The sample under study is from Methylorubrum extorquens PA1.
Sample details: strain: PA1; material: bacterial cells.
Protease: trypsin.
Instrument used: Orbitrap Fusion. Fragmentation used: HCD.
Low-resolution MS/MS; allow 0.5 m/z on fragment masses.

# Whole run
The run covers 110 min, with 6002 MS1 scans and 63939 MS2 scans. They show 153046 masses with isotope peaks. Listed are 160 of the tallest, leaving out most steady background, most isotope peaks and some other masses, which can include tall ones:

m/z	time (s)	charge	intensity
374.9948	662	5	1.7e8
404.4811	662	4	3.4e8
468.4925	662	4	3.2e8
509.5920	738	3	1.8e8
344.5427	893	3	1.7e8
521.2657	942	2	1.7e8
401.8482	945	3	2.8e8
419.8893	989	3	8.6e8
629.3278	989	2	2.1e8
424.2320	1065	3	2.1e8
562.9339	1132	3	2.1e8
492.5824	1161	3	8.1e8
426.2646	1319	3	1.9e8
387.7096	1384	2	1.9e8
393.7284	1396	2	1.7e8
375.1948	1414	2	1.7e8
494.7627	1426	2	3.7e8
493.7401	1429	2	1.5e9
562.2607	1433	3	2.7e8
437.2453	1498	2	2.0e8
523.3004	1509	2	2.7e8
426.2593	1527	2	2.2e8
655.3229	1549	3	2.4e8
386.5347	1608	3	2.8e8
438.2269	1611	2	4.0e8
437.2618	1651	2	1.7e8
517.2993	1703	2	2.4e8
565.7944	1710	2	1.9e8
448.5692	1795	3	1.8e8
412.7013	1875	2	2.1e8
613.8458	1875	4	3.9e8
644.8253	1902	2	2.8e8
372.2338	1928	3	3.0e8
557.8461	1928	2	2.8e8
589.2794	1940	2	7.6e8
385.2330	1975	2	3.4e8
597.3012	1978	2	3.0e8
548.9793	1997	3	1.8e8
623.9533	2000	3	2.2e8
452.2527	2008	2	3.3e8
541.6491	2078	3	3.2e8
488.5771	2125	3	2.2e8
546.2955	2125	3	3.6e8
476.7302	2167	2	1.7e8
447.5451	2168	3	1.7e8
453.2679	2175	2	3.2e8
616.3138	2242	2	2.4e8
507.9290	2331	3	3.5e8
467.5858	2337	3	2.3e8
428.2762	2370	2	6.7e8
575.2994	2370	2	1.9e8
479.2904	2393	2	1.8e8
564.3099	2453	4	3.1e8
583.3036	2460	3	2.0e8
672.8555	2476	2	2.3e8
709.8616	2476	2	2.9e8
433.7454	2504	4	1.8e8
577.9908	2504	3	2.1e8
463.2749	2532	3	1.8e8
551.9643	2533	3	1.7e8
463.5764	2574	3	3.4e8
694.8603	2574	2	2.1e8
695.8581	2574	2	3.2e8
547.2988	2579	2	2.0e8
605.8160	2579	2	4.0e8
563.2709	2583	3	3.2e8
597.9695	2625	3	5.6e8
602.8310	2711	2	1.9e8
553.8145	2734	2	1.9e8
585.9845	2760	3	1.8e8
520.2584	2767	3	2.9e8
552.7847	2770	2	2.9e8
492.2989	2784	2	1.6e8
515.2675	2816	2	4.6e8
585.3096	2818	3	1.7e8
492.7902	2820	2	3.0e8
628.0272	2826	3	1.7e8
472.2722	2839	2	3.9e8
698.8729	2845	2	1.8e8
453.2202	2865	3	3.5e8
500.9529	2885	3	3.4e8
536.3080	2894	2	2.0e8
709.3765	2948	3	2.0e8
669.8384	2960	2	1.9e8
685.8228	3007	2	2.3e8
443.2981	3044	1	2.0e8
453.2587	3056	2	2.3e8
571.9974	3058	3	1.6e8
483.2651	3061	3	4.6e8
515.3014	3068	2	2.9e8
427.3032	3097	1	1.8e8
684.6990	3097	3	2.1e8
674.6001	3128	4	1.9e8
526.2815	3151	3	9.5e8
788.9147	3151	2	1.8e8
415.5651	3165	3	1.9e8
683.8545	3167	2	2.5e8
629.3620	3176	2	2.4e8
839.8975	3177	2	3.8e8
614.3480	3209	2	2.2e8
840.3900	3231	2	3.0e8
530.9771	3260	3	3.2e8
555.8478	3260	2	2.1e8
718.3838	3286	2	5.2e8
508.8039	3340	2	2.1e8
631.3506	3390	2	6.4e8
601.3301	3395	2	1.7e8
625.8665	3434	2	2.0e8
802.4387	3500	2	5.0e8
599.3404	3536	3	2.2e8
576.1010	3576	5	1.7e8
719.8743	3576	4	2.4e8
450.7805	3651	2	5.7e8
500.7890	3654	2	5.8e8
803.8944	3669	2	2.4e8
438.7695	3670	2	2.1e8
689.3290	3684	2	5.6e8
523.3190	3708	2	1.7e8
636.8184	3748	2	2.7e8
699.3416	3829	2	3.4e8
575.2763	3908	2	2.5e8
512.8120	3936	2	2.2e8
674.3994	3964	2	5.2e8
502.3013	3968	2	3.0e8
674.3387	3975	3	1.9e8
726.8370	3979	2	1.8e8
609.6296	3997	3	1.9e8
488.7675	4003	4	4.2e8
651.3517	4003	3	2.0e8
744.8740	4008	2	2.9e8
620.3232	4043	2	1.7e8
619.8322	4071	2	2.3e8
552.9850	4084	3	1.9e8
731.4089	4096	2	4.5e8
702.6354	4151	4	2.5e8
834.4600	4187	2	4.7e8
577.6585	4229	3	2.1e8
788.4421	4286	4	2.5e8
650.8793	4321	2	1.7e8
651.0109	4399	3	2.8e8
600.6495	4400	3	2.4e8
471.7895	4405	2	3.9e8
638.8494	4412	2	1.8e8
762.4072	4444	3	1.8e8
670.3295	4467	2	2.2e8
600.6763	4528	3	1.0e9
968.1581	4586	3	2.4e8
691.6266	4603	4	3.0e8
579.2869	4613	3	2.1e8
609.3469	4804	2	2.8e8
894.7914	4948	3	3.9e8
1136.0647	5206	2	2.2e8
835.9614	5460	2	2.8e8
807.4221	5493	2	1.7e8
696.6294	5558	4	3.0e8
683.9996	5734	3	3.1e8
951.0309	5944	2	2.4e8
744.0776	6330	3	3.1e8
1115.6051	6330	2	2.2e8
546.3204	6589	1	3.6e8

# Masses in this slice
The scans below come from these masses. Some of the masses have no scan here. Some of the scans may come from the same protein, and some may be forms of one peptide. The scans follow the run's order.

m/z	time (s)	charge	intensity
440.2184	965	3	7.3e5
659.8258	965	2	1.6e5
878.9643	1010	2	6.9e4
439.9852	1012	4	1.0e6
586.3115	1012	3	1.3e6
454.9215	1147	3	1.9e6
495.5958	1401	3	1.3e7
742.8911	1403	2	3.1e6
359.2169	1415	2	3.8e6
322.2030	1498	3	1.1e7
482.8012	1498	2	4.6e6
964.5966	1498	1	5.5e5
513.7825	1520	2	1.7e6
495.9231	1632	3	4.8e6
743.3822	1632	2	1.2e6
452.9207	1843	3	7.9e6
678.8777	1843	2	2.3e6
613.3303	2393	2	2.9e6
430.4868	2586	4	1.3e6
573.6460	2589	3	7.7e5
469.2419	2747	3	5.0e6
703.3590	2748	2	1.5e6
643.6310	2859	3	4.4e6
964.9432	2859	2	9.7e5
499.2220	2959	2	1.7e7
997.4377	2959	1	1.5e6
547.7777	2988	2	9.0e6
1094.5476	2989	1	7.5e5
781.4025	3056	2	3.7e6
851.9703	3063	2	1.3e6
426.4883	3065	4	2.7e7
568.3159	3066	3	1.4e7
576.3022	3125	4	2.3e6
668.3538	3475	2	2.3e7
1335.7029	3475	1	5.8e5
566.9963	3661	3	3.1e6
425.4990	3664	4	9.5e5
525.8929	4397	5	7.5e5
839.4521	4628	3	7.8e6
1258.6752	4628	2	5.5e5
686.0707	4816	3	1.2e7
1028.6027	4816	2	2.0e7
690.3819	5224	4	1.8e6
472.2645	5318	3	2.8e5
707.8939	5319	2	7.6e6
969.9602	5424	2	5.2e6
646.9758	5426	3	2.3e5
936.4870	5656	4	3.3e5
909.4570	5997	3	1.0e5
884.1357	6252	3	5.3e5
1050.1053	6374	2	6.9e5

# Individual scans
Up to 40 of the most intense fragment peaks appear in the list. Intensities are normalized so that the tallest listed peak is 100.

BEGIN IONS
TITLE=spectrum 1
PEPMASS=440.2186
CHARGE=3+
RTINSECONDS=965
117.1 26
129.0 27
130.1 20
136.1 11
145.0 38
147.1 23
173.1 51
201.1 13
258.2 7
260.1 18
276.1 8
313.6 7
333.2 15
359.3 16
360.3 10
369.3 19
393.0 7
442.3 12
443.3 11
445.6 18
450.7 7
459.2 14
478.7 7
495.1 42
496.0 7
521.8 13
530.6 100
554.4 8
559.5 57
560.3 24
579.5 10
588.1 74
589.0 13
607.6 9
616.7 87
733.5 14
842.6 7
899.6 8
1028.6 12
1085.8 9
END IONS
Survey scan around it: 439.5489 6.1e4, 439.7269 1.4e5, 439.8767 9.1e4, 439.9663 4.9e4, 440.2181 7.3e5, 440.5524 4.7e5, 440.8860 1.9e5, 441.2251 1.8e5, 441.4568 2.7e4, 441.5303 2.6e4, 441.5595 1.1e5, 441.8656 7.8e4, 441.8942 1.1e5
Hits: {"SGDAVRPMTAGEK": "99%"}
Protein: MFS transporter (BK022_01550, A0A1S1P8S3, Methylorubrum extorquens)
Marked peaks:
* 117.1 = a2
* 145.0 = b2
* 147.1 = y1
* 258.2 = y2-H2O
* 260.1 = b3
* 276.1 = y2
* 333.2 = y3
* 445.6 = y8++
* 495.1 = y9++
* 530.6 = y10++
* 588.1 = y11++
* 607.6 = y12-H2O++
* 616.7 = y12++
* 733.5 = y7

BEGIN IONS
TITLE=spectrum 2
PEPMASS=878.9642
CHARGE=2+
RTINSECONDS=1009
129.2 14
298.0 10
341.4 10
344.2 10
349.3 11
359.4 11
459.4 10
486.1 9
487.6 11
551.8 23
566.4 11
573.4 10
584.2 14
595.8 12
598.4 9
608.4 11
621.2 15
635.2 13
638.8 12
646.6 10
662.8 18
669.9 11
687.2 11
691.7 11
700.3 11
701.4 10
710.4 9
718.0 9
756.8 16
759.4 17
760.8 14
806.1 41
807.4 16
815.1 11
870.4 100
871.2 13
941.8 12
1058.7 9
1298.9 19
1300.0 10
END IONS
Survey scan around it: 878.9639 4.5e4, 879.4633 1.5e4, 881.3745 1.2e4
Hits: {"GSKADNGSVQNPDKIVK": "99%"}
Protein: Peptidyl-prolyl cis-trans isomerase (KEC54_26210, A0A1P8QN12, Methylorubrum extorquens)
Marked peaks:
* 129.2 = y1-H2O
* 341.4 = y3-H2O
* 344.2 = b4
* 359.4 = y3
* 459.4 = b5
* 487.6 = y4
* 573.4 = b6
* 700.3 = b14++ or b8-NH3
* 756.8 = b15++
* 806.1 = b16++
* 807.4 = y15++
* 870.4 = prec-H2O++
* 941.8 = y8
* 1058.7 = b11
* 1298.9 = y12
* 1300.0 = y12 isotope

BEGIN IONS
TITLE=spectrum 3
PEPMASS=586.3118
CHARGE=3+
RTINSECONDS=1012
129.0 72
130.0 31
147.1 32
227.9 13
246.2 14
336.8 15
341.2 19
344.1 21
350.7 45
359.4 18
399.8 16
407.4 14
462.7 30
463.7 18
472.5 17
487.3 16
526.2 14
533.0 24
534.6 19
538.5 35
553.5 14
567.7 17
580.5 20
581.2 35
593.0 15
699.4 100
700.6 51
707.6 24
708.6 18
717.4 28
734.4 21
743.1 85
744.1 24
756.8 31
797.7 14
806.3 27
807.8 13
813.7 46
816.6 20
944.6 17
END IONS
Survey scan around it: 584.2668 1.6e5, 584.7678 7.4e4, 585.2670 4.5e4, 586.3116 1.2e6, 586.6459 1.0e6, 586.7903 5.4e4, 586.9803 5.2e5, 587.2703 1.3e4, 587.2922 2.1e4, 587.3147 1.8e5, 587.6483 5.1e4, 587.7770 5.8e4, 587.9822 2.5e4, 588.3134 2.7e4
Same neutral mass as scan 2, at another charge and at about the same time. Shared peaks include that scan's b4, b15++, b16++ and y4.
Hits: {"GSKADNGSVQNPDKIVK": "99%"}
Protein: Peptidyl-prolyl cis-trans isomerase (KEC54_26210, A0A1P8QN12, Methylorubrum extorquens)
Marked peaks:
* 147.1 = y1
* 246.2 = y2
* 344.1 = b4
* 359.4 = y3 or b8++
* 399.8 = b9-H2O++
* 407.4 = y7++
* 487.3 = y4
* 538.5 = y15+++
* 567.7 = y16+++
* 580.5 = prec-H2O+++
* 593.0 = y11++
* 699.4 = y6
* 700.6 = y6 isotope
* 707.6 = y13++
* 717.4 = b8
* 743.1 = y14++
* 756.8 = b15++
* 806.3 = b16++
* 813.7 = y7
* 816.6 = b9
* 944.6 = b10

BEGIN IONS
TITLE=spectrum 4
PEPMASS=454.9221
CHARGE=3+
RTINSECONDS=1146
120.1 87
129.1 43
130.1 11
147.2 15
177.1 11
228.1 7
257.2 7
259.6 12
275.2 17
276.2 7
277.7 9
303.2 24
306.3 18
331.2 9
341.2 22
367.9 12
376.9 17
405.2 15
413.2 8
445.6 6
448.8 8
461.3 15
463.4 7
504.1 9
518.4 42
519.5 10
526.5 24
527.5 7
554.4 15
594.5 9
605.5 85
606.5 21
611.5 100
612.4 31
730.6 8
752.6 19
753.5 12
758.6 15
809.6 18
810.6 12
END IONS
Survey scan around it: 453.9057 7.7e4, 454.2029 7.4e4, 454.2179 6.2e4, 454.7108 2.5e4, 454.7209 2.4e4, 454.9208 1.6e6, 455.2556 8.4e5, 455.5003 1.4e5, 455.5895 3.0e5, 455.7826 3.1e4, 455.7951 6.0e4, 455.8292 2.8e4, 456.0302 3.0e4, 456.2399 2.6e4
Hits: {"RALNVGFSGGEKK": "99%"}
Protein: Fe-S cluster assembly ATPase SufC (sufC, A0A1S1P444, Methylorubrum extorquens)
Marked peaks:
* 120.1 = imm(F)
* 129.1 = a1 or y1-H2O
* 147.2 = y1
* 228.1 = b2
* 257.2 = y2-H2O
* 275.2 = y2
* 277.7 = b5++
* 303.2 = y6++
* 306.3 = b6++
* 341.2 = b3
* 367.9 = y7-H2O++
* 376.9 = y7++
* 405.2 = y8++
* 461.3 = y4
* 518.4 = y5
* 519.5 = y5 isotope
* 526.5 = a5
* 554.4 = b5
* 605.5 = y6
* 606.5 = y6 isotope
* 611.5 = b6
* 612.4 = b6 isotope
* 752.6 = y7
* 753.5 = y7 isotope
* 758.6 = b7
* 809.6 = y8
* 810.6 = y8 isotope

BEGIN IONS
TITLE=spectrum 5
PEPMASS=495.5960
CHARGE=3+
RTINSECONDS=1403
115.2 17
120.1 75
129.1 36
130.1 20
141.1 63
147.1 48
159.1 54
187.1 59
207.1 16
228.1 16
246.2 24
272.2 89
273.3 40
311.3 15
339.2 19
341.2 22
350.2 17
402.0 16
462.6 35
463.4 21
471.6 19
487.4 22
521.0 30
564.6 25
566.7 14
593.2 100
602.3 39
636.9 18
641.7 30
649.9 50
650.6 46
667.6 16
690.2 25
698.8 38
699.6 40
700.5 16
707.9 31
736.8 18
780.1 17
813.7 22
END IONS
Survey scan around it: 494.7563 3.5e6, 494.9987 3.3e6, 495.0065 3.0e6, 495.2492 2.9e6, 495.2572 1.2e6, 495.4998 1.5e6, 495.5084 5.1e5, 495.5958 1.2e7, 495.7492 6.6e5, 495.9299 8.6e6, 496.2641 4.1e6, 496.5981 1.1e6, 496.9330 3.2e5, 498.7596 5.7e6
Relative to scan 3, the neutral mass is about 272.15 Da lighter. The peaks in common include scan 3's y1, y2, y4, y6, y11++ and y13++.
Hits: {"ADNGSVQNPDKIVK": "99%"}
Protein: Peptidyl-prolyl cis-trans isomerase (KEC54_26210, A0A1P8QN12, Methylorubrum extorquens)
Marked peaks:
* 129.1 = y1-H2O
* 147.1 = y1
* 159.1 = a2
* 187.1 = b2
* 228.1 = y2-H2O
* 246.2 = y2
* 272.2 = y7+++
* 341.2 = b4-NH3
* 350.2 = y6++
* 471.6 = y8++
* 487.4 = y4
* 521.0 = y9++
* 564.6 = y10++
* 593.2 = y11++
* 602.3 = y5
* 649.9 = y12++
* 699.6 = y6
* 700.5 = y6 isotope
* 707.9 = y13++

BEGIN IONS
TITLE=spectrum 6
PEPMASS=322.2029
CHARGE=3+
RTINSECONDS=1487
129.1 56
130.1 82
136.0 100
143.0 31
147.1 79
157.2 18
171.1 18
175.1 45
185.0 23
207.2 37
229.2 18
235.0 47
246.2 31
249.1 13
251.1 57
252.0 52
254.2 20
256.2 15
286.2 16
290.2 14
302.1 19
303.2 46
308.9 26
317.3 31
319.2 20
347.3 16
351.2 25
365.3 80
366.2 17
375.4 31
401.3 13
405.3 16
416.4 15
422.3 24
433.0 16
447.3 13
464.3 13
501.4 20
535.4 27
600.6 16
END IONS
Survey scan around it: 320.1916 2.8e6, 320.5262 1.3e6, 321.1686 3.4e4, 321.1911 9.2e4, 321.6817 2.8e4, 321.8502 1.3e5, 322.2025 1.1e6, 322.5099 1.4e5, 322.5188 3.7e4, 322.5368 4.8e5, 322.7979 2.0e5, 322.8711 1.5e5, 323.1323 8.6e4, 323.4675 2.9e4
Hits: {"LNHVAIAVK": "99%"}
Protein: methylmalonyl-CoA epimerase (epm, Q84FV9, Methylorubrum extorquens)
Marked peaks:
* 147.1 = y1
* 229.2 = y2-NH3
* 246.2 = y2
* 251.1 = y5++
* 317.3 = y3
* 347.3 = b3-H2O
* 351.2 = b7-H2O++
* 365.3 = b3
* 366.2 = b3 isotope
* 464.3 = b4
* 501.4 = y5
* 535.4 = b5
* 600.6 = y6

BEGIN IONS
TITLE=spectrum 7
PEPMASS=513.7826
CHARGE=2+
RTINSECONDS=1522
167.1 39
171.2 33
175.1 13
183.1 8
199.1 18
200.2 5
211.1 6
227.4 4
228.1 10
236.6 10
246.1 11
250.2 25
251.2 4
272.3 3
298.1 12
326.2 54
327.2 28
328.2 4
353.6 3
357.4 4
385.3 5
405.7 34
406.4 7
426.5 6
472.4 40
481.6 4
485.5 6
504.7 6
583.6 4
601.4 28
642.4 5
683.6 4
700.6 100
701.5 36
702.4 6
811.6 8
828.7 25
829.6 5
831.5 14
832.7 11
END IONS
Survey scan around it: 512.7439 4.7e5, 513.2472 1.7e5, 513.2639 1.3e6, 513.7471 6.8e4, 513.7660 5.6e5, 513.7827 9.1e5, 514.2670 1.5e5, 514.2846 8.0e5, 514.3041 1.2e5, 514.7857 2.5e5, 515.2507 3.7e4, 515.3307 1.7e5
Hits: {"VVQVEPEAR": "99%"}
Protein: DnaJ-like protein (TK0001_5254, A0A2N9AX05, Methylorubrum extorquens)
Marked peaks:
* 171.2 = a2
* 175.1 = y1
* 199.1 = b2
* 228.1 = y2-H2O or y4-H2O++
* 236.6 = y4++
* 246.1 = y2
* 357.4 = y3-H2O
* 426.5 = b4
* 472.4 = y4
* 601.4 = y5
* 700.6 = y6
* 701.5 = y6 isotope
* 811.6 = y7-NH3
* 828.7 = y7
* 829.6 = y7 isotope

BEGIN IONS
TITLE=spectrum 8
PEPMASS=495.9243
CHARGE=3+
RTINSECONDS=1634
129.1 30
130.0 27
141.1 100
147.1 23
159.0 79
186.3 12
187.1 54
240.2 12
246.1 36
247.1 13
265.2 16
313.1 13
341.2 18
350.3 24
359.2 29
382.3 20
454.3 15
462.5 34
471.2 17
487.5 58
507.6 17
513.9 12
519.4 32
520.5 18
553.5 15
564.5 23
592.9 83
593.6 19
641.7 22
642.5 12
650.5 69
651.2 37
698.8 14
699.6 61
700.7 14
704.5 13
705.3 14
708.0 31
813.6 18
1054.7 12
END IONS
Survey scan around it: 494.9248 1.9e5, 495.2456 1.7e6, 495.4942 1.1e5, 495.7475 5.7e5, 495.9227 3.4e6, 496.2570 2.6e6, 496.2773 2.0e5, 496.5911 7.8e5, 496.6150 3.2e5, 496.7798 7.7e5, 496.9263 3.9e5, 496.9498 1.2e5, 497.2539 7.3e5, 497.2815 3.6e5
Compared with scan 5, this peptide measures about 0.98 Da heavier. The peaks in common include that scan's y1, y2, y4, y6, y6++, y8++, y11++ and y13++.
Hits: {"ADN(deam)GSVQNPDKIVK": "99%"}
Protein: Peptidyl-prolyl cis-trans isomerase (KEC54_26210, A0A1P8QN12, Methylorubrum extorquens)
Marked peaks:
* 129.1 = y1-H2O
* 147.1 = y1
* 159.0 = a2
* 187.1 = b2
* 246.1 = y2
* 341.2 = b4-H2O or y3-H2O
* 350.3 = y6++
* 359.2 = b4 or y3
* 471.2 = y8++
* 487.5 = y4
* 564.5 = y10++ or b11++
* 592.9 = y11++
* 650.5 = y12++
* 699.6 = y6
* 700.7 = y6 isotope
* 708.0 = y13++
* 813.6 = y7

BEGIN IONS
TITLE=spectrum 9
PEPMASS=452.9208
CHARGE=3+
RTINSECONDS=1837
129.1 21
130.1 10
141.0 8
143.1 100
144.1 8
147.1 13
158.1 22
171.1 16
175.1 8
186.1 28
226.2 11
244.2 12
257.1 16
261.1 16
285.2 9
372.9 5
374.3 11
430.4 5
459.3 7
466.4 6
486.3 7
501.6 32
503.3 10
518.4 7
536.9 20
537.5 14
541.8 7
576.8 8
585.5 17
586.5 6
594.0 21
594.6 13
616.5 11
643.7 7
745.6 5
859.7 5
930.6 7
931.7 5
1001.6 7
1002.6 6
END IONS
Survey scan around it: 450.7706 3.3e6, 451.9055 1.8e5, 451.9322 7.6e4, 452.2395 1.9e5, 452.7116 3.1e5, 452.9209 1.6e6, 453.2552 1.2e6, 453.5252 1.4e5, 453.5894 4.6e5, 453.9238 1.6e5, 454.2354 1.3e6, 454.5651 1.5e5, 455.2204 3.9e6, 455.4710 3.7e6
Hits: {"AVNAAADKLEINK": "99%"}
Protein: Fe-S cluster assembly ATPase SufC (sufC, A0A1S1P444, Methylorubrum extorquens)
Marked peaks:
* 129.1 = y1-H2O
* 143.1 = a2
* 147.1 = y1
* 171.1 = b2
* 244.2 = y2-NH3
* 257.1 = a3
* 261.1 = y2
* 285.2 = b3
* 372.9 = y6++
* 374.3 = y3
* 430.4 = y7++
* 486.3 = y4-NH3
* 501.6 = y9++
* 503.3 = y4
* 536.9 = y10++
* 594.0 = y11++
* 616.5 = y5
* 643.7 = y12++
* 859.7 = y7
* 930.6 = y8
* 931.7 = y8 isotope
* 1001.6 = y9

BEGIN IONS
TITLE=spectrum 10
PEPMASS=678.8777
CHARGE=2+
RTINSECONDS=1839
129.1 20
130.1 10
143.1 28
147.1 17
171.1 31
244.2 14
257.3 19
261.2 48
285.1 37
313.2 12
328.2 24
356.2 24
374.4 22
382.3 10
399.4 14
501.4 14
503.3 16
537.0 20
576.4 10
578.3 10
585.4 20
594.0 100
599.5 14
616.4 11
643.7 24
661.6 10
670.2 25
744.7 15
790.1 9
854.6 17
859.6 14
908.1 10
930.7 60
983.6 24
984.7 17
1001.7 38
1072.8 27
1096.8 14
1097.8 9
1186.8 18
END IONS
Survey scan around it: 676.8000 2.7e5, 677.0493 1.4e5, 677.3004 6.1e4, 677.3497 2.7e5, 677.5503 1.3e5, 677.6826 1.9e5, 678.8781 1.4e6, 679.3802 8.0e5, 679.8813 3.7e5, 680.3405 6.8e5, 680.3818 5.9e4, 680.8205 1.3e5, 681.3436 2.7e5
Same neutral mass as scan 9, in a different charge state and at about the same time. The peaks in common include that scan's y5, y7, y8, y9, y9++, y10++, y11++ and y12++.
Hits: {"AVNAAADKLEINK": "99%"}
Protein: Fe-S cluster assembly ATPase SufC (sufC, A0A1S1P444, Methylorubrum extorquens)
Marked peaks:
* 129.1 = y1-H2O
* 143.1 = a2
* 147.1 = y1
* 171.1 = b2
* 244.2 = y2-NH3
* 257.3 = a3
* 261.2 = y2
* 285.1 = b3
* 356.2 = b4
* 374.4 = y3
* 399.4 = a5
* 501.4 = y9++
* 503.3 = y4
* 537.0 = y10++
* 594.0 = y11++
* 599.5 = y5-NH3
* 616.4 = y5
* 643.7 = y12++
* 670.2 = prec-H2O++
* 744.7 = y6
* 854.6 = b9
* 859.6 = y7
* 930.7 = y8
* 983.6 = b10
* 984.7 = b10 isotope
* 1001.7 = y9
* 1072.8 = y10
* 1096.8 = b11
* 1097.8 = b11 isotope
* 1186.8 = y11

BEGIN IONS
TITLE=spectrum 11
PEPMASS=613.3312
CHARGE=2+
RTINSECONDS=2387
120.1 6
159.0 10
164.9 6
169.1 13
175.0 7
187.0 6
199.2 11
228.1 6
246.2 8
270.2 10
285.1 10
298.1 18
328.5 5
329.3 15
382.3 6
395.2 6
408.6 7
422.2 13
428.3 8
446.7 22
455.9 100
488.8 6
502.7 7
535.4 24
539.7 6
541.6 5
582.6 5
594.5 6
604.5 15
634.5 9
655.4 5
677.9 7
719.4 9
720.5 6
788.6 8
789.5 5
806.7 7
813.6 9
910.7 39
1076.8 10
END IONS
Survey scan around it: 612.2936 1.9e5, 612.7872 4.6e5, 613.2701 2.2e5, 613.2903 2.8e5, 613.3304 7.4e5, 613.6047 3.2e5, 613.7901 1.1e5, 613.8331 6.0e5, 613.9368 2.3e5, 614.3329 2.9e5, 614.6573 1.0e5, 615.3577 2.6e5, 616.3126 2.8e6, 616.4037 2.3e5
Hits: {"VSEPGTNLVGPR": "99%"}
Protein: Uncharacterized protein (BK022_06420, A0A1S1PBF1, Methylorubrum extorquens)
Marked peaks:
* 169.1 = b2-H2O
* 175.0 = y1
* 187.0 = b2
* 298.1 = b3-H2O
* 328.5 = y6++
* 329.3 = y3
* 395.2 = b4-H2O
* 428.3 = y4
* 455.9 = y9++
* 541.6 = y5
* 604.5 = prec-H2O++
* 655.4 = y6
* 813.6 = y8
* 910.7 = y9

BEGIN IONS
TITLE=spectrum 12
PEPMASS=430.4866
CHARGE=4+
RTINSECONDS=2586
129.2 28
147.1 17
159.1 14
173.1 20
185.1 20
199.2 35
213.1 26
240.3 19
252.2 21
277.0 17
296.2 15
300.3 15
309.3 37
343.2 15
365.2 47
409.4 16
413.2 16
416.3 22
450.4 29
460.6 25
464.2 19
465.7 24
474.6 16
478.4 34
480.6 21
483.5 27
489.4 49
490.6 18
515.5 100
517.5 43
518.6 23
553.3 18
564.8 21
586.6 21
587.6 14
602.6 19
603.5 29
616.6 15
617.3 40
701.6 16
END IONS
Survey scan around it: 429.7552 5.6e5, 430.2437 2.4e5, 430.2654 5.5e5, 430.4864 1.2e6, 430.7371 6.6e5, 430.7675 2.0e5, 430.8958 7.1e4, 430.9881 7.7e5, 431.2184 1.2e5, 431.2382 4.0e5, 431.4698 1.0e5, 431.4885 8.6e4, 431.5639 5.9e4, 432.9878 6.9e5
Hits: {"LLNHIVPDTVHVM(ox)SK": "95%"}
Protein: Fe-S cluster assembly ATPase SufC (sufC, A0A1S1P444, Methylorubrum extorquens)
Marked peaks:
* 129.2 = y1-H2O
* 147.1 = y1
* 199.2 = a2
* 309.3 = y5++
* 409.4 = y7++
* 478.4 = b4
* 515.5 = y9++
* 564.8 = y10++
* 617.3 = y5

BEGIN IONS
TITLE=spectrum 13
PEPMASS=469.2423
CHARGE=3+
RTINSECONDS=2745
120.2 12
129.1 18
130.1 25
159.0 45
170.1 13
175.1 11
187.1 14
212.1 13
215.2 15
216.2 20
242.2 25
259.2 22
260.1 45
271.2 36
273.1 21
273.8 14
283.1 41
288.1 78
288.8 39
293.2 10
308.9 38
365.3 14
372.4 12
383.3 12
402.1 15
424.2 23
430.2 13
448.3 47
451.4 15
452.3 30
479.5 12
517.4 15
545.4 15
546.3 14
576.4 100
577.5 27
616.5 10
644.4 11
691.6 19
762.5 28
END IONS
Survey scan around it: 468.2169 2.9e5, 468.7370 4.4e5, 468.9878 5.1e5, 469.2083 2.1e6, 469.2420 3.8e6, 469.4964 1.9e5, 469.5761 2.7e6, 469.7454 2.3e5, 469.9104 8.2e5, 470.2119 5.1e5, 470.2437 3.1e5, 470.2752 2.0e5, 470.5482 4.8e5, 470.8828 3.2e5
Hits: {"GKDFPVADPNFAK": "99%"}
Protein: MFS transporter (BK022_01550, A0A1S1P8S3, Methylorubrum extorquens)
Marked peaks:
* 120.2 = imm(F)
* 288.8 = y5++
* 365.3 = y3
* 430.2 = b4-H2O
* 448.3 = b4
* 479.5 = y4
* 517.4 = a5
* 545.4 = b5
* 576.4 = y5
* 577.5 = y5 isotope
* 644.4 = b6
* 691.6 = y6
* 762.5 = y7

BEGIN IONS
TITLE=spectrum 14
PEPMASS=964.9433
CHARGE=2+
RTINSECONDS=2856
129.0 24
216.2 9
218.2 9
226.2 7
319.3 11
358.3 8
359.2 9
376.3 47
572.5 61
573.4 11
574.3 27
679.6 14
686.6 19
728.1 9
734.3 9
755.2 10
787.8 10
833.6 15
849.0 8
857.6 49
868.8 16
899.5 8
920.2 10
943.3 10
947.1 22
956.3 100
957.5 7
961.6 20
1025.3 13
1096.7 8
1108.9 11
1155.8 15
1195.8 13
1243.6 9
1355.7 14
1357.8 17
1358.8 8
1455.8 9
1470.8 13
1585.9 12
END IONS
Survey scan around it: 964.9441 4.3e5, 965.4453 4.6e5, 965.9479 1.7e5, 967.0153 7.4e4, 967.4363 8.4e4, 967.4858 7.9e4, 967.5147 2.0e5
Hits: {"TNKDDC(cam)SFQFNPVGTAK": "99%"}
Protein: MFS transporter (BK022_01550, A0A1S1P8S3, Methylorubrum extorquens)
Marked peaks:
* 216.2 = b2
* 218.2 = y2
* 319.3 = y3
* 358.3 = y4-H2O
* 359.2 = y4-NH3
* 376.3 = y4
* 572.5 = y6
* 573.4 = y6 isotope
* 574.3 = b5
* 679.6 = b11++
* 686.6 = y7
* 728.1 = b12++
* 734.3 = b6
* 833.6 = y8
* 857.6 = y15++
* 956.3 = prec-H2O++
* 961.6 = y9
* 1096.7 = b9
* 1108.9 = y10
* 1195.8 = y11
* 1243.6 = b10
* 1355.7 = y12
* 1357.8 = b11
* 1358.8 = b11 isotope
* 1470.8 = y13
* 1585.9 = y14

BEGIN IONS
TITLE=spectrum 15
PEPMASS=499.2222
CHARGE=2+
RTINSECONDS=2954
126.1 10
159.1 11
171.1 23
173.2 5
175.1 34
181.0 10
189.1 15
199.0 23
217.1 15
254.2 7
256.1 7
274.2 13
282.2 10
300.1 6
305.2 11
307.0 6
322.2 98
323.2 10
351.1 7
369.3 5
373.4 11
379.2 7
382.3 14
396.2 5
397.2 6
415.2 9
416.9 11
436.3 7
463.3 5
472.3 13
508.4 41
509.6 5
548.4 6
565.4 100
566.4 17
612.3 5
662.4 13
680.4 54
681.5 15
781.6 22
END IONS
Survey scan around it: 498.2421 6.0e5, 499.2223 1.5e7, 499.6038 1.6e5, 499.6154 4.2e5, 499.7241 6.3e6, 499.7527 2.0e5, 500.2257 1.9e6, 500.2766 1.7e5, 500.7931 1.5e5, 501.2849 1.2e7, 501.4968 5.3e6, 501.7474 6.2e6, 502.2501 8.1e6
Hits: {"ESTDGWFR": "99%"}
Protein: CoxB-like protein (TK0001_1603, A0A2N9ALJ1, Methylorubrum extorquens)
Marked peaks:
* 159.1 = imm(W)
* 175.1 = y1
* 189.1 = a2
* 199.0 = b2-H2O
* 217.1 = b2
* 300.1 = b3-H2O
* 305.2 = y2-NH3
* 322.2 = y2
* 382.3 = y6-H2O++
* 415.2 = b4-H2O
* 472.3 = b5-H2O
* 508.4 = y3
* 548.4 = y4-NH3
* 565.4 = y4
* 566.4 = y4 isotope
* 662.4 = y5-H2O
* 680.4 = y5
* 681.5 = y5 isotope

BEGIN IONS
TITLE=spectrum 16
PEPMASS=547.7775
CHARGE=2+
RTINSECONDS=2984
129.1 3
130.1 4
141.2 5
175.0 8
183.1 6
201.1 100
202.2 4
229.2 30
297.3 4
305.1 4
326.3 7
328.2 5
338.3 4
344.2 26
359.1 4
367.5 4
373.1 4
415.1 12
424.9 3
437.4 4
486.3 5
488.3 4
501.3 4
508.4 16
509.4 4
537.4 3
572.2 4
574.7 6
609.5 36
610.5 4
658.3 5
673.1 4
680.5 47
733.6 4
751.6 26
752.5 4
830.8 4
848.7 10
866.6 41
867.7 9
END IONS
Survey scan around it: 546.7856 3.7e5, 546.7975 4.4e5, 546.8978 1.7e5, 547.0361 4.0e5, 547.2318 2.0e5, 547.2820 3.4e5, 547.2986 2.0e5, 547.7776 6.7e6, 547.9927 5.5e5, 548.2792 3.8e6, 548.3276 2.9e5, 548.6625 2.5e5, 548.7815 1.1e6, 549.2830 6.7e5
Hits: {"DLDAATAVYR": "99%"}
Protein: methylmalonyl-CoA epimerase (epm, Q84FV9, Methylorubrum extorquens)
Marked peaks:
* 175.0 = y1
* 201.1 = a2
* 229.2 = b2
* 326.3 = b3-H2O
* 338.3 = y2
* 344.2 = b3
* 415.1 = b4
* 437.4 = y3
* 486.3 = b5
* 508.4 = y4
* 509.4 = y4 isotope
* 609.5 = y5
* 610.5 = y5 isotope
* 658.3 = b7
* 680.5 = y6
* 751.6 = y7
* 752.5 = y7 isotope
* 848.7 = y8-H2O
* 866.6 = y8
* 867.7 = y8 isotope

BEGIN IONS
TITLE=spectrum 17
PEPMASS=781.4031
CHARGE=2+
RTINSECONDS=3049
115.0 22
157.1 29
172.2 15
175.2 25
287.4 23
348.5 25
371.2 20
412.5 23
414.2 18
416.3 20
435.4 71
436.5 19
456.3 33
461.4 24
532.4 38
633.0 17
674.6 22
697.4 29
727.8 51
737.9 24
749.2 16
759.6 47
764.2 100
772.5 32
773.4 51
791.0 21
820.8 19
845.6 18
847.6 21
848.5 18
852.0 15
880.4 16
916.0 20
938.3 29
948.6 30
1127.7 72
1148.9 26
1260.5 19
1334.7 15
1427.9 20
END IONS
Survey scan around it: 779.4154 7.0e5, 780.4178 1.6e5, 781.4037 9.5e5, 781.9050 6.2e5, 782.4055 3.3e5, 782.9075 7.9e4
Hits: {"ARGEAELSTPDFIR": "90%"}
Protein: Fe-S cluster assembly ATPase SufC (sufC, A0A1S1P444, Methylorubrum extorquens)
Marked peaks:
* 175.2 = y1
* 435.4 = y3
* 436.5 = y3 isotope
* 532.4 = y4-H2O
* 772.5 = prec-H2O++
* 773.4 = prec-NH3++
* 948.6 = y8
* 1127.7 = b11
* 1334.7 = y12

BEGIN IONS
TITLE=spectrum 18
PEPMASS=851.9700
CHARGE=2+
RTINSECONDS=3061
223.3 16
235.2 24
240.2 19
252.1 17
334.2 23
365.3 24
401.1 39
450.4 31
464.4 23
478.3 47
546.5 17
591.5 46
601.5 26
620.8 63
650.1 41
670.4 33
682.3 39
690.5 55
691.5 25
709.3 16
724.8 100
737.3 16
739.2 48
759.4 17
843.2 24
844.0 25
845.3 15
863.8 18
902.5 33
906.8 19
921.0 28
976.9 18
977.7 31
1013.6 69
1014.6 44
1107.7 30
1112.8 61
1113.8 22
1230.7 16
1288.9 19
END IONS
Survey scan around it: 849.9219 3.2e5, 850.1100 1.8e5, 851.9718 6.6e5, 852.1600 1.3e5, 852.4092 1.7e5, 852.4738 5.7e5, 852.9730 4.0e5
Hits: {"LLNHIVPDTVHVMSK": "99%"}
Protein: Fe-S cluster assembly ATPase SufC (sufC, A0A1S1P444, Methylorubrum extorquens)
Marked peaks:
* 365.3 = y3
* 464.4 = y4
* 478.3 = b4
* 591.5 = b5
* 601.5 = y5
* 620.8 = b11++
* 682.3 = y12++
* 690.5 = b6
* 691.5 = b6 isotope
* 739.2 = y13++
* 843.2 = prec-H2O++
* 902.5 = b8
* 1013.6 = y9
* 1014.6 = y9 isotope
* 1112.8 = y10
* 1113.8 = y10 isotope

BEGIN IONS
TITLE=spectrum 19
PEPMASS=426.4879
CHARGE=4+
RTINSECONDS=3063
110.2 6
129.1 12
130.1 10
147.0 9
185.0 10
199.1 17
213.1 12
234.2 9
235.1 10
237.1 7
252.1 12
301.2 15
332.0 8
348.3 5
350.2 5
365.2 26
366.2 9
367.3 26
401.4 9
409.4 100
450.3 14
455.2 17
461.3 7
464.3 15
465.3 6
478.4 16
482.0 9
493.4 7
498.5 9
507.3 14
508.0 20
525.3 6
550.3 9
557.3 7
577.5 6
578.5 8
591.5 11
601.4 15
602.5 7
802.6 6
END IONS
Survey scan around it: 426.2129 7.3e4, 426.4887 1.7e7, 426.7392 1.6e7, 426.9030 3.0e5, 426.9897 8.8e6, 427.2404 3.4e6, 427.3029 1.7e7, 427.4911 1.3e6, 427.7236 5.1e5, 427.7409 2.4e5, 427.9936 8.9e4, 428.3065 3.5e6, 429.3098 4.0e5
The same neutral mass as scan 18, at another charge and at about the same time. The peaks in common include that scan's b4, b5, y3, y4 and y5.
Hits: {"LLNHIVPDTVHVMSK": "99%"}
Protein: Fe-S cluster assembly ATPase SufC (sufC, A0A1S1P444, Methylorubrum extorquens)
Marked peaks:
* 110.2 = imm(H)
* 129.1 = y1-H2O
* 234.2 = y2
* 301.2 = y5++
* 365.2 = y3
* 401.4 = y7++
* 409.4 = y11+++
* 455.2 = y12+++
* 461.3 = b4-NH3
* 464.3 = y4
* 465.3 = y4 isotope
* 478.4 = b4
* 498.5 = y9-H2O++
* 507.3 = y9++
* 591.5 = b5
* 601.4 = y5
* 602.5 = y5 isotope

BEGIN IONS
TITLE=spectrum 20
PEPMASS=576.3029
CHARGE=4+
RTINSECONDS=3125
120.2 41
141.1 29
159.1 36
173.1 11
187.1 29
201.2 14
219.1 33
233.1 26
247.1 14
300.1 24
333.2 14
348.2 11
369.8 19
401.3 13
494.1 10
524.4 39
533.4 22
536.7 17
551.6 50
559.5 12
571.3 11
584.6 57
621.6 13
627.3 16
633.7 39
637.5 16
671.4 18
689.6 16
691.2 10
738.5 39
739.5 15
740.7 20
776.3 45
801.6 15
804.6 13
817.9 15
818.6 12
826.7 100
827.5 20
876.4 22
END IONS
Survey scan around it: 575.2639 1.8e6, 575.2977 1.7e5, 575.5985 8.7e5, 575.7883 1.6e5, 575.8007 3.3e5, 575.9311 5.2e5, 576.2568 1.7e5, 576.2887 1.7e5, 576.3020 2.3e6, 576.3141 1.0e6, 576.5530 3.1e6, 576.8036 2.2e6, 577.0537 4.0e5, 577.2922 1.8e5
Hits: no confident match

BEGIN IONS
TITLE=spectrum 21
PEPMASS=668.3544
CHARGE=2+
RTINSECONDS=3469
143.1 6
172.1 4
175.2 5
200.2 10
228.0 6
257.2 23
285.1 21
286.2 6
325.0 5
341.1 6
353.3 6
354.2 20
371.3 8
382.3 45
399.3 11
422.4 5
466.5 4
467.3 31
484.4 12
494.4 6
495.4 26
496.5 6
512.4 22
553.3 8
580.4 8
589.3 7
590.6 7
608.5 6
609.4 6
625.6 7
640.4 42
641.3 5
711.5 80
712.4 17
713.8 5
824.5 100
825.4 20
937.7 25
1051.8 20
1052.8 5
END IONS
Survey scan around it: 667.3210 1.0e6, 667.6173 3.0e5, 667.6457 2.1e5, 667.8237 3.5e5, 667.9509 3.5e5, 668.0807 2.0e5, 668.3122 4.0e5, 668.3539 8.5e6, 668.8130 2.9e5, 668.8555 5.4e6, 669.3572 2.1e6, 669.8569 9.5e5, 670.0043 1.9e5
Hits: {"GGGLNILASNTYR": "99%"}
Protein: CoxB-like protein (TK0001_1603, A0A2N9ALJ1, Methylorubrum extorquens)
Marked peaks:
* 172.1 = b3
* 175.2 = y1
* 257.2 = a4
* 371.3 = a5
* 382.3 = b5-NH3
* 399.3 = b5
* 422.4 = y3-NH3
* 484.4 = a6
* 494.4 = b6-H2O
* 495.4 = b6-NH3
* 496.5 = b6-NH3 isotope
* 512.4 = b6
* 553.3 = y4
* 608.5 = b7-NH3
* 625.6 = b7
* 640.4 = y5
* 641.3 = y5 isotope
* 711.5 = y6
* 712.4 = y6 isotope
* 824.5 = y7
* 825.4 = y7 isotope
* 937.7 = y8
* 1051.8 = y9
* 1052.8 = y9 isotope

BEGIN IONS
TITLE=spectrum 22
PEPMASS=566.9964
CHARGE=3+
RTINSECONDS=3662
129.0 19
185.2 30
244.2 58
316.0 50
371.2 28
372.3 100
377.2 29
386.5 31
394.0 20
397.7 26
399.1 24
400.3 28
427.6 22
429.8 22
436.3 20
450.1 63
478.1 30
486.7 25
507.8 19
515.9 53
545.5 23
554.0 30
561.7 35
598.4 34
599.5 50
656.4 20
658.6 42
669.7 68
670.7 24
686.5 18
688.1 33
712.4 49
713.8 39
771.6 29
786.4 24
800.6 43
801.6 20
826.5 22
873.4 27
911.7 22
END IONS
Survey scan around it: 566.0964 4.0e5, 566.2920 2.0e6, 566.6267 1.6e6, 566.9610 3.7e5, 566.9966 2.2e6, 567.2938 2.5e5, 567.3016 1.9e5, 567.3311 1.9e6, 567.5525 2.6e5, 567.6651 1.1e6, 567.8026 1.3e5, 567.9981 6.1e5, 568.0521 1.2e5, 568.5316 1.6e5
Hits: {"KRMEILQMALLQPK": "99%"}
Protein: Fe-S cluster assembly ATPase SufC (sufC, A0A1S1P444, Methylorubrum extorquens)
Marked peaks:
* 244.2 = y2
* 372.3 = y3
* 386.5 = b6++
* 515.9 = b8++
* 545.5 = b4
* 598.4 = y5
* 658.6 = b5
* 669.7 = y6
* 670.7 = y6 isotope
* 771.6 = b6
* 786.4 = y13++
* 800.6 = y7
* 801.6 = y7 isotope

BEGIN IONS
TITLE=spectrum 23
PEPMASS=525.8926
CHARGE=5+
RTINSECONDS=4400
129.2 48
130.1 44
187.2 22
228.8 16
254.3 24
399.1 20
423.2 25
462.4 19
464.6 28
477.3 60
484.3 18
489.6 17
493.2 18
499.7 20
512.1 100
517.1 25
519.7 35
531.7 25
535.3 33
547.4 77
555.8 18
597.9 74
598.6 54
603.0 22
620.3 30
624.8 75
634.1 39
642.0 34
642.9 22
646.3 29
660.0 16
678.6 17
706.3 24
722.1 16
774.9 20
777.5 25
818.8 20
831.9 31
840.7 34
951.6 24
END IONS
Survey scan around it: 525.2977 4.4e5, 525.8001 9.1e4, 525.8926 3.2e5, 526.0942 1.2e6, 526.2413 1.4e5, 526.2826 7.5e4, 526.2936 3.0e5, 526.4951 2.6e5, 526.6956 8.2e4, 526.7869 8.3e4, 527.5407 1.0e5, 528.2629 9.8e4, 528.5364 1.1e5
Hits: {"LNHVAIAVKDLDAATAVYRDTLGAK": "99%"}
Protein: methylmalonyl-CoA epimerase (epm, Q84FV9, Methylorubrum extorquens)
Marked peaks:
* 129.2 = y1-H2O
* 462.4 = y8++
* 531.7 = b10++
* 535.3 = b5
* 547.4 = y10++
* 597.9 = y11++
* 660.0 = y13-H2O++ or y19+++
* 840.7 = y16++

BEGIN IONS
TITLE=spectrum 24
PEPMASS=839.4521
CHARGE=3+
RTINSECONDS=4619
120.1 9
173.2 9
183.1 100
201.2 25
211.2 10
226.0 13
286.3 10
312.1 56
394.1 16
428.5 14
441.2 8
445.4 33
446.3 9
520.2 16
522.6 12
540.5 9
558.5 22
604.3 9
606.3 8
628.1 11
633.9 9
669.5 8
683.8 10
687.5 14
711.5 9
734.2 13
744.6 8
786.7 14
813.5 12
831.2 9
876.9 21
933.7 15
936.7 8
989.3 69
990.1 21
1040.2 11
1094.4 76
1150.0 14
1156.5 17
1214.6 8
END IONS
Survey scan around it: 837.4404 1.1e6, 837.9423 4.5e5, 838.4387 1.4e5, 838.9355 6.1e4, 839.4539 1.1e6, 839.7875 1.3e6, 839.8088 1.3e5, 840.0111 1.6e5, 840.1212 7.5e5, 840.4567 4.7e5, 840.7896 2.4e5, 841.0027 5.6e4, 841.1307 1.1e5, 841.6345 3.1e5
Hits: {"VTEPLPQPEHGVTVVFVELPNSK": "90%"}
Protein: methylmalonyl-CoA epimerase (epm, Q84FV9, Methylorubrum extorquens)
Marked peaks:
* 120.1 = imm(F)
* 173.2 = a2
* 201.2 = b2
* 394.1 = y7++
* 445.4 = y4
* 446.3 = y4 isotope
* 540.5 = b5
* 558.5 = y5
* 633.9 = b12-H2O++
* 669.5 = y6-H2O
* 687.5 = y6
* 734.2 = b14-H2O++
* 786.7 = y7
* 876.9 = y16++
* 933.7 = y8
* 989.3 = y18++
* 1094.4 = y20++
* 1150.0 = y21-H2O++

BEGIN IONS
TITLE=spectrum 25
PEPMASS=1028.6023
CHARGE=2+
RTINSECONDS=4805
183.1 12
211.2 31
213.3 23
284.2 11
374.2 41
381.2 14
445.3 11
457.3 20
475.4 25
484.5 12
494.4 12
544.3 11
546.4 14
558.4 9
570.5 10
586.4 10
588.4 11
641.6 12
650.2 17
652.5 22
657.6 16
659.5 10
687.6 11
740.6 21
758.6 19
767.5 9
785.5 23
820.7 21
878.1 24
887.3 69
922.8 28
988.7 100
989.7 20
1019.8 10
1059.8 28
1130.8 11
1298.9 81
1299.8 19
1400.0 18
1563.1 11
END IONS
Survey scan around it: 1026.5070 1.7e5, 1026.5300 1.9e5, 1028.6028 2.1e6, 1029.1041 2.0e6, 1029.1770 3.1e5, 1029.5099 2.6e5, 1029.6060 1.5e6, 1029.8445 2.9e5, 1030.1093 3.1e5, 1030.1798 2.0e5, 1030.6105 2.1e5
Hits: {"IVAPLYTPAAAPAPAPAPLVR": "99%"}
Protein: CoxB-like protein (TK0001_1603, A0A2N9ALJ1, Methylorubrum extorquens)
Marked peaks:
* 213.3 = b2
* 284.2 = b3
* 381.2 = b4
* 484.5 = y4
* 494.4 = b5
* 650.2 = y14++
* 652.5 = y6
* 657.6 = b6
* 740.6 = b7-H2O
* 758.6 = b7
* 820.7 = y8
* 878.1 = y18-H2O++
* 887.3 = y18++
* 922.8 = y19++
* 988.7 = y10
* 989.7 = y10 isotope
* 1019.8 = prec-H2O++
* 1059.8 = y11
* 1130.8 = y12
* 1298.9 = y14
* 1299.8 = y14 isotope
* 1400.0 = y15
* 1563.1 = y16

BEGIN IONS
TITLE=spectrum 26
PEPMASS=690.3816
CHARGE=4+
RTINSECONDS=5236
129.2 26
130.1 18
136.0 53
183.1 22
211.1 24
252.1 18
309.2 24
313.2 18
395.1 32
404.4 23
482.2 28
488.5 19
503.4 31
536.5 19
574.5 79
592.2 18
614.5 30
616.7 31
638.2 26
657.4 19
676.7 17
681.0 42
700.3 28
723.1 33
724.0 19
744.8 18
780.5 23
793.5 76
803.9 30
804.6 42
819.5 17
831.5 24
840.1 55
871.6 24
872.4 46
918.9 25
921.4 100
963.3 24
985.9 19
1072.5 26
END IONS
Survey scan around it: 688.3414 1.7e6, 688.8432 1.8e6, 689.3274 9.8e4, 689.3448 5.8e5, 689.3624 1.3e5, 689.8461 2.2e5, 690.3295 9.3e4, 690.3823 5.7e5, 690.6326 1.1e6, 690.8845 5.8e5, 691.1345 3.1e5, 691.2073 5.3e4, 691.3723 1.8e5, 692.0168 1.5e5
Hits: not identified

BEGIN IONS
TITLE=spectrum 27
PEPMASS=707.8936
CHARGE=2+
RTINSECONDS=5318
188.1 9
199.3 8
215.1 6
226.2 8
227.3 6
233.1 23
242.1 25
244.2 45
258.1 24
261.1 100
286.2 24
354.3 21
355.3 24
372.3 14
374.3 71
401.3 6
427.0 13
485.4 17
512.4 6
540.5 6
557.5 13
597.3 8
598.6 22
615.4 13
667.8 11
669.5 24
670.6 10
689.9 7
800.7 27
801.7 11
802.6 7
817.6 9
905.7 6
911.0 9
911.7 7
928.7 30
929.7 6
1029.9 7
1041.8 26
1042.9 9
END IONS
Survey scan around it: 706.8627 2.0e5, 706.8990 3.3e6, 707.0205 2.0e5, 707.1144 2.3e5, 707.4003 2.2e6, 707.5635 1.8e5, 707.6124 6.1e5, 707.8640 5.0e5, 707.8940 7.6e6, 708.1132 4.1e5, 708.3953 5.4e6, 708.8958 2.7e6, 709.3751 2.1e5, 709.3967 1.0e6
Against scan 22, the neutral mass is about 284.19 Da lighter. Recurring here: scan 22's y2, y3, y5, y6 and y7. Shifted by that mass: scan 22's b4 to 261.1 (b2 here), b5 to 374.3 (b3 here).
Hits: {"MEILQMALLQPK": "99%"}
Protein: Fe-S cluster assembly ATPase SufC (sufC, A0A1S1P444, Methylorubrum extorquens)
Marked peaks:
* 226.2 = y2-H2O
* 233.1 = a2
* 244.2 = y2
* 261.1 = b2
* 354.3 = y3-H2O
* 355.3 = y3-NH3
* 372.3 = y3
* 374.3 = b3
* 485.4 = y4
* 597.3 = b5-H2O
* 598.6 = y5
* 615.4 = b5
* 669.5 = y6
* 670.6 = y6 isotope
* 800.7 = y7
* 801.7 = y7 isotope
* 817.6 = b7
* 911.7 = y8-NH3
* 928.7 = y8
* 929.7 = y8 isotope
* 1041.8 = y9
* 1042.9 = y9 isotope

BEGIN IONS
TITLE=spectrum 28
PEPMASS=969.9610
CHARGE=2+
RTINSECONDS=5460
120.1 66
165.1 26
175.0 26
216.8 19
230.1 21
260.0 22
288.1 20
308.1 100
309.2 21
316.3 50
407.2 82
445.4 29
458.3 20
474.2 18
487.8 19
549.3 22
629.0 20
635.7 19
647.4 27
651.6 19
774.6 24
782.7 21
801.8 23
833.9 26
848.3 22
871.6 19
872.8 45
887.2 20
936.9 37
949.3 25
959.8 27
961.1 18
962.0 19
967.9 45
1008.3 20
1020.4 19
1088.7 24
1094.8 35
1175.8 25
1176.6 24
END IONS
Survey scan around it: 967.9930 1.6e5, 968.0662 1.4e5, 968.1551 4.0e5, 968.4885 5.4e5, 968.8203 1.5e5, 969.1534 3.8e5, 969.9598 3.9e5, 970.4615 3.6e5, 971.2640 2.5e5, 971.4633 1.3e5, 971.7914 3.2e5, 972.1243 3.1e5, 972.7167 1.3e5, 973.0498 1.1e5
Hits: {"FC(cam)VLDETDSGLDIDALR": "99%"}
Protein: Fe-S cluster assembly ATPase SufC (sufC, A0A1S1P444, Methylorubrum extorquens)
Marked peaks:
* 175.0 = y1
* 288.1 = y2
* 308.1 = b2
* 407.2 = b3
* 474.2 = y4
* 872.8 = y8
* 959.8 = y9
* 1175.8 = y11

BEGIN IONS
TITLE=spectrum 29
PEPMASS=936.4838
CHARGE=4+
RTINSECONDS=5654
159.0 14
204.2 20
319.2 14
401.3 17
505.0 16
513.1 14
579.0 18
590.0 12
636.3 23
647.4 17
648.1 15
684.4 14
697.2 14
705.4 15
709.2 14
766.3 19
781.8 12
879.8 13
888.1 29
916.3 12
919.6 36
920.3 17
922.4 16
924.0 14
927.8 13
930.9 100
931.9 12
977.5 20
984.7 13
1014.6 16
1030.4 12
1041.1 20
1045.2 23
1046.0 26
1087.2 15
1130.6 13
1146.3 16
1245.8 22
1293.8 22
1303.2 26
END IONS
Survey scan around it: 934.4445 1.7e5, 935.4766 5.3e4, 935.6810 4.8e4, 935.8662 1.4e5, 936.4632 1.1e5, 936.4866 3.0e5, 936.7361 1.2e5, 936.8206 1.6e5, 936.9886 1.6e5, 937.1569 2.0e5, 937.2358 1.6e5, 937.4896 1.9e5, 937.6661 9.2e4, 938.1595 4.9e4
Hits: no reliable match

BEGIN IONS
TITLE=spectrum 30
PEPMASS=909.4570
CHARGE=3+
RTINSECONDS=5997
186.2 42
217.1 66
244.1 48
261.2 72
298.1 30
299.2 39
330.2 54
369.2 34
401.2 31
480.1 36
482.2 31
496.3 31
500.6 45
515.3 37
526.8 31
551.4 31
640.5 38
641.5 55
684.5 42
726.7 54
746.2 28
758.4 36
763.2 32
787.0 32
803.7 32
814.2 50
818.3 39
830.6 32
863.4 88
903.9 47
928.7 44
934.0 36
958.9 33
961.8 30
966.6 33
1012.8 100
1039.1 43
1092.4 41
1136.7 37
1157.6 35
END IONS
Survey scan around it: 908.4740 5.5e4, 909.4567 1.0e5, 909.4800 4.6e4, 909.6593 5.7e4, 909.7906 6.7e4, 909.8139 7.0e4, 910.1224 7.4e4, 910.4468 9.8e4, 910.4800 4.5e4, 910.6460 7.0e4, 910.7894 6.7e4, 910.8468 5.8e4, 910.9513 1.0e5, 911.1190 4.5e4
Hits: no peptide assigned

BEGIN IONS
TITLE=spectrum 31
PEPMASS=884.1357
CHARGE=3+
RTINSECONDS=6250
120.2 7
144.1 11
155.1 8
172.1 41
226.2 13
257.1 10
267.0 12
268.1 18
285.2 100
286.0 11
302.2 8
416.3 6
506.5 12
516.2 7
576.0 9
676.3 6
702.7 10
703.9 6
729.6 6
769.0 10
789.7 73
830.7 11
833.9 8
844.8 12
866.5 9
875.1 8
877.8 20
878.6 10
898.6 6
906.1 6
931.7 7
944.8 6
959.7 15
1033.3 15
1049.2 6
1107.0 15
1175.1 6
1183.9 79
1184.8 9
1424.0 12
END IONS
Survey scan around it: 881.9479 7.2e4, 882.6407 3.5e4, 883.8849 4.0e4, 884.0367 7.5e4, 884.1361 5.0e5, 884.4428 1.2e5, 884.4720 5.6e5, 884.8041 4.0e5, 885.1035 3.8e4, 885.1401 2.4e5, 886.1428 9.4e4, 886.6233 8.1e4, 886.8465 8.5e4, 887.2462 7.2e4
Hits: {"NGIPGFFGPVQISDAFNLDLTATKK": "90%"}
Protein: CoxB-like protein (TK0001_1603, A0A2N9ALJ1, Methylorubrum extorquens)
Marked peaks:
* 120.2 = imm(F)
* 144.1 = a2
* 155.1 = b2-NH3
* 172.1 = b2
* 257.1 = a3 or y2-H2O
* 267.0 = b3-H2O
* 268.1 = b3-NH3
* 285.2 = b3
* 576.0 = y10++
* 769.0 = y14++
* 789.7 = y22+++
* 959.7 = y18++
* 1033.3 = y19++
* 1107.0 = y20++
* 1183.9 = y22++
* 1424.0 = y13

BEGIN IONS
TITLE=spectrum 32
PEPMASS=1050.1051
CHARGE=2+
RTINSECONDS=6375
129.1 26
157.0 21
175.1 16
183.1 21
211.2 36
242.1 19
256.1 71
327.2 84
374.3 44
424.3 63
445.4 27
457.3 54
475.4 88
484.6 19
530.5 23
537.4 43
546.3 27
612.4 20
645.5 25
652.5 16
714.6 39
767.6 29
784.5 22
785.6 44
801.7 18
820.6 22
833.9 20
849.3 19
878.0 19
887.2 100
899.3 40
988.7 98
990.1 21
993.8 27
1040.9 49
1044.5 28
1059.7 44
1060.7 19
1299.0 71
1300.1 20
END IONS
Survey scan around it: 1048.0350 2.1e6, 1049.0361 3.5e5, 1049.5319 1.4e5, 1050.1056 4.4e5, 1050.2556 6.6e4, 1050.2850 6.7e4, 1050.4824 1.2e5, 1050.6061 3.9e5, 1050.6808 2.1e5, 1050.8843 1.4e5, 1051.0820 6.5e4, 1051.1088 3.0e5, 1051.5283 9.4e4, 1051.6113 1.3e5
Compared with scan 25, the neutral mass is about 43.01 Da heavier. Recurring here: that scan's y4, y6, y8, y10, y11, y14 and y18++. Shifted by that mass: that scan's b2 to 256.1, b3 to 327.2, b4 to 424.3, b5 to 537.4, b7 to 801.7.
Hits: {"(carb)-IVAPLYTPAAAPAPAPAPLVR": "90%"}
Protein: CoxB-like protein (TK0001_1603, A0A2N9ALJ1, Methylorubrum extorquens)
Marked peaks:
* 129.1 = a1
* 157.0 = b1
* 175.1 = y1
* 256.1 = b2
* 327.2 = b3
* 424.3 = b4
* 484.6 = y4
* 530.5 = y11++
* 537.4 = b5
* 652.5 = y6
* 784.5 = b7-NH3
* 801.7 = b7
* 820.6 = y8
* 878.0 = y18-H2O++
* 887.2 = y18++
* 988.7 = y10
* 1040.9 = prec-H2O++
* 1059.7 = y11
* 1060.7 = y11 isotope
* 1299.0 = y14
* 1300.1 = y14 isotope

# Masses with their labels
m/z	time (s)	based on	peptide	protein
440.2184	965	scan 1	SGDAVRPMTAGEK	MFS transporter (A0A1S1P8S3)
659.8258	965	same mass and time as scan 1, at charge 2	SGDAVRPMTAGEK	MFS transporter (A0A1S1P8S3)
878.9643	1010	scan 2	GSKADNGSVQNPDKIVK	Peptidyl-prolyl cis-trans isomerase (A0A1P8QN12)
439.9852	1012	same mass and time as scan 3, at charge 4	GSKADNGSVQNPDKIVK	Peptidyl-prolyl cis-trans isomerase (A0A1P8QN12)
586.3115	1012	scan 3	GSKADNGSVQNPDKIVK	Peptidyl-prolyl cis-trans isomerase (A0A1P8QN12)
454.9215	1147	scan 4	RALNVGFSGGEKK	sufC
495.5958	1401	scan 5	ADNGSVQNPDKIVK	Peptidyl-prolyl cis-trans isomerase (A0A1P8QN12)
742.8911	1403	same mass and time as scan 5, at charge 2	ADNGSVQNPDKIVK	Peptidyl-prolyl cis-trans isomerase (A0A1P8QN12)
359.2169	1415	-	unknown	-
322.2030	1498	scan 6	LNHVAIAVK	epm
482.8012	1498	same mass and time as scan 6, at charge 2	LNHVAIAVK	epm
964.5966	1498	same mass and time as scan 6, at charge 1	LNHVAIAVK	epm
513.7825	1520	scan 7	VVQVEPEAR	DnaJ-like protein (A0A2N9AX05)
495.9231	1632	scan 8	ADN(deam)GSVQNPDKIVK	Peptidyl-prolyl cis-trans isomerase (A0A1P8QN12)
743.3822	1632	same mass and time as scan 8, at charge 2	ADN(deam)GSVQNPDKIVK	Peptidyl-prolyl cis-trans isomerase (A0A1P8QN12)
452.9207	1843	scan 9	AVNAAADKLEINK	sufC
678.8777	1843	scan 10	AVNAAADKLEINK	sufC
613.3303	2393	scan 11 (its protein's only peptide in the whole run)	VSEPGTNLVGPR	Uncharacterized protein (A0A1S1PBF1) (rests on one peptide)
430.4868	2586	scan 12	LLNHIVPDTVHVM(ox)SK	sufC
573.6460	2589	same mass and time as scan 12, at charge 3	LLNHIVPDTVHVM(ox)SK	sufC
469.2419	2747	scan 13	GKDFPVADPNFAK	MFS transporter (A0A1S1P8S3)
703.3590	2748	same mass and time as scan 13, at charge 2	GKDFPVADPNFAK	MFS transporter (A0A1S1P8S3)
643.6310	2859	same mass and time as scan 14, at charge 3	TNKDDC(cam)SFQFNPVGTAK	MFS transporter (A0A1S1P8S3)
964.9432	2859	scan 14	TNKDDC(cam)SFQFNPVGTAK	MFS transporter (A0A1S1P8S3)
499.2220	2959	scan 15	ESTDGWFR	CoxB-like protein (A0A2N9ALJ1)
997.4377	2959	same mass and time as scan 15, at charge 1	ESTDGWFR	CoxB-like protein (A0A2N9ALJ1)
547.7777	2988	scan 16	DLDAATAVYR	epm
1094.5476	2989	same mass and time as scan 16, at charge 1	DLDAATAVYR	epm
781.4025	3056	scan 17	ARGEAELSTPDFIR	sufC
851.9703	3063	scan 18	LLNHIVPDTVHVMSK	sufC
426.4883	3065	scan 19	LLNHIVPDTVHVMSK	sufC
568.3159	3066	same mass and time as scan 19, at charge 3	LLNHIVPDTVHVMSK	sufC
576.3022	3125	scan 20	unknown	-
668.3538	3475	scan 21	GGGLNILASNTYR	CoxB-like protein (A0A2N9ALJ1)
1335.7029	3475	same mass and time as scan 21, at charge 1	GGGLNILASNTYR	CoxB-like protein (A0A2N9ALJ1)
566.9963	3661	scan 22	KRMEILQMALLQPK	sufC
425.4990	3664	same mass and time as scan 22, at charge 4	KRMEILQMALLQPK	sufC
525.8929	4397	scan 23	LNHVAIAVKDLDAATAVYRDTLGAK	epm
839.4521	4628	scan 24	VTEPLPQPEHGVTVVFVELPNSK	epm
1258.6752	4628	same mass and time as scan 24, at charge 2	VTEPLPQPEHGVTVVFVELPNSK	epm
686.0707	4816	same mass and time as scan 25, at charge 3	IVAPLYTPAAAPAPAPAPLVR	CoxB-like protein (A0A2N9ALJ1)
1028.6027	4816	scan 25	IVAPLYTPAAAPAPAPAPLVR	CoxB-like protein (A0A2N9ALJ1)
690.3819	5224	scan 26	unknown	-
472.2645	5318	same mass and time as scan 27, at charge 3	MEILQMALLQPK	sufC
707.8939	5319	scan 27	MEILQMALLQPK	sufC
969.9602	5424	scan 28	FC(cam)VLDETDSGLDIDALR	sufC
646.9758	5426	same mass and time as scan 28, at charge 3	FC(cam)VLDETDSGLDIDALR	sufC
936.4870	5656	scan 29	unknown	-
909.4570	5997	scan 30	unknown	-
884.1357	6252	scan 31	NGIPGFFGPVQISDAFNLDLTATKK	CoxB-like protein (A0A2N9ALJ1)
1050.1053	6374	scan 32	(carb)-IVAPLYTPAAAPAPAPAPLVR	CoxB-like protein (A0A2N9ALJ1)

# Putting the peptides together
- Scans 1, 13 and 14: 3 peptides of MFS transporter (BK022_01550, A0A1S1P8S3, Methylorubrum extorquens). These scans cover residues 10-22, 381-397 and 433-445 of its 578 residues.
- Scans 2, 3, 5 and 8: 2 peptides of Peptidyl-prolyl cis-trans isomerase (KEC54_26210, A0A1P8QN12, Methylorubrum extorquens). These scans cover residues 156-172 of its 180 residues.
- Scans 4, 9, 10, 12, 17, 18, 19, 22, 27 and 28: 7 peptides of Fe-S cluster assembly ATPase SufC (sufC, A0A1S1P444, Methylorubrum extorquens). These scans cover residues 109-135, 140-182 and 207-221 of its 250 residues.
- Scans 6, 16, 23 and 24: 4 peptides of methylmalonyl-CoA epimerase (epm, Q84FV9, Methylorubrum extorquens). These scans cover residues 5-52 of its 134 residues.
- Scans 15, 21, 25, 31 and 32: 4 peptides of CoxB-like protein (TK0001_1603, A0A2N9ALJ1, Methylorubrum extorquens). These scans cover residues 163-175, 208-232 and 300-328 of its 330 residues.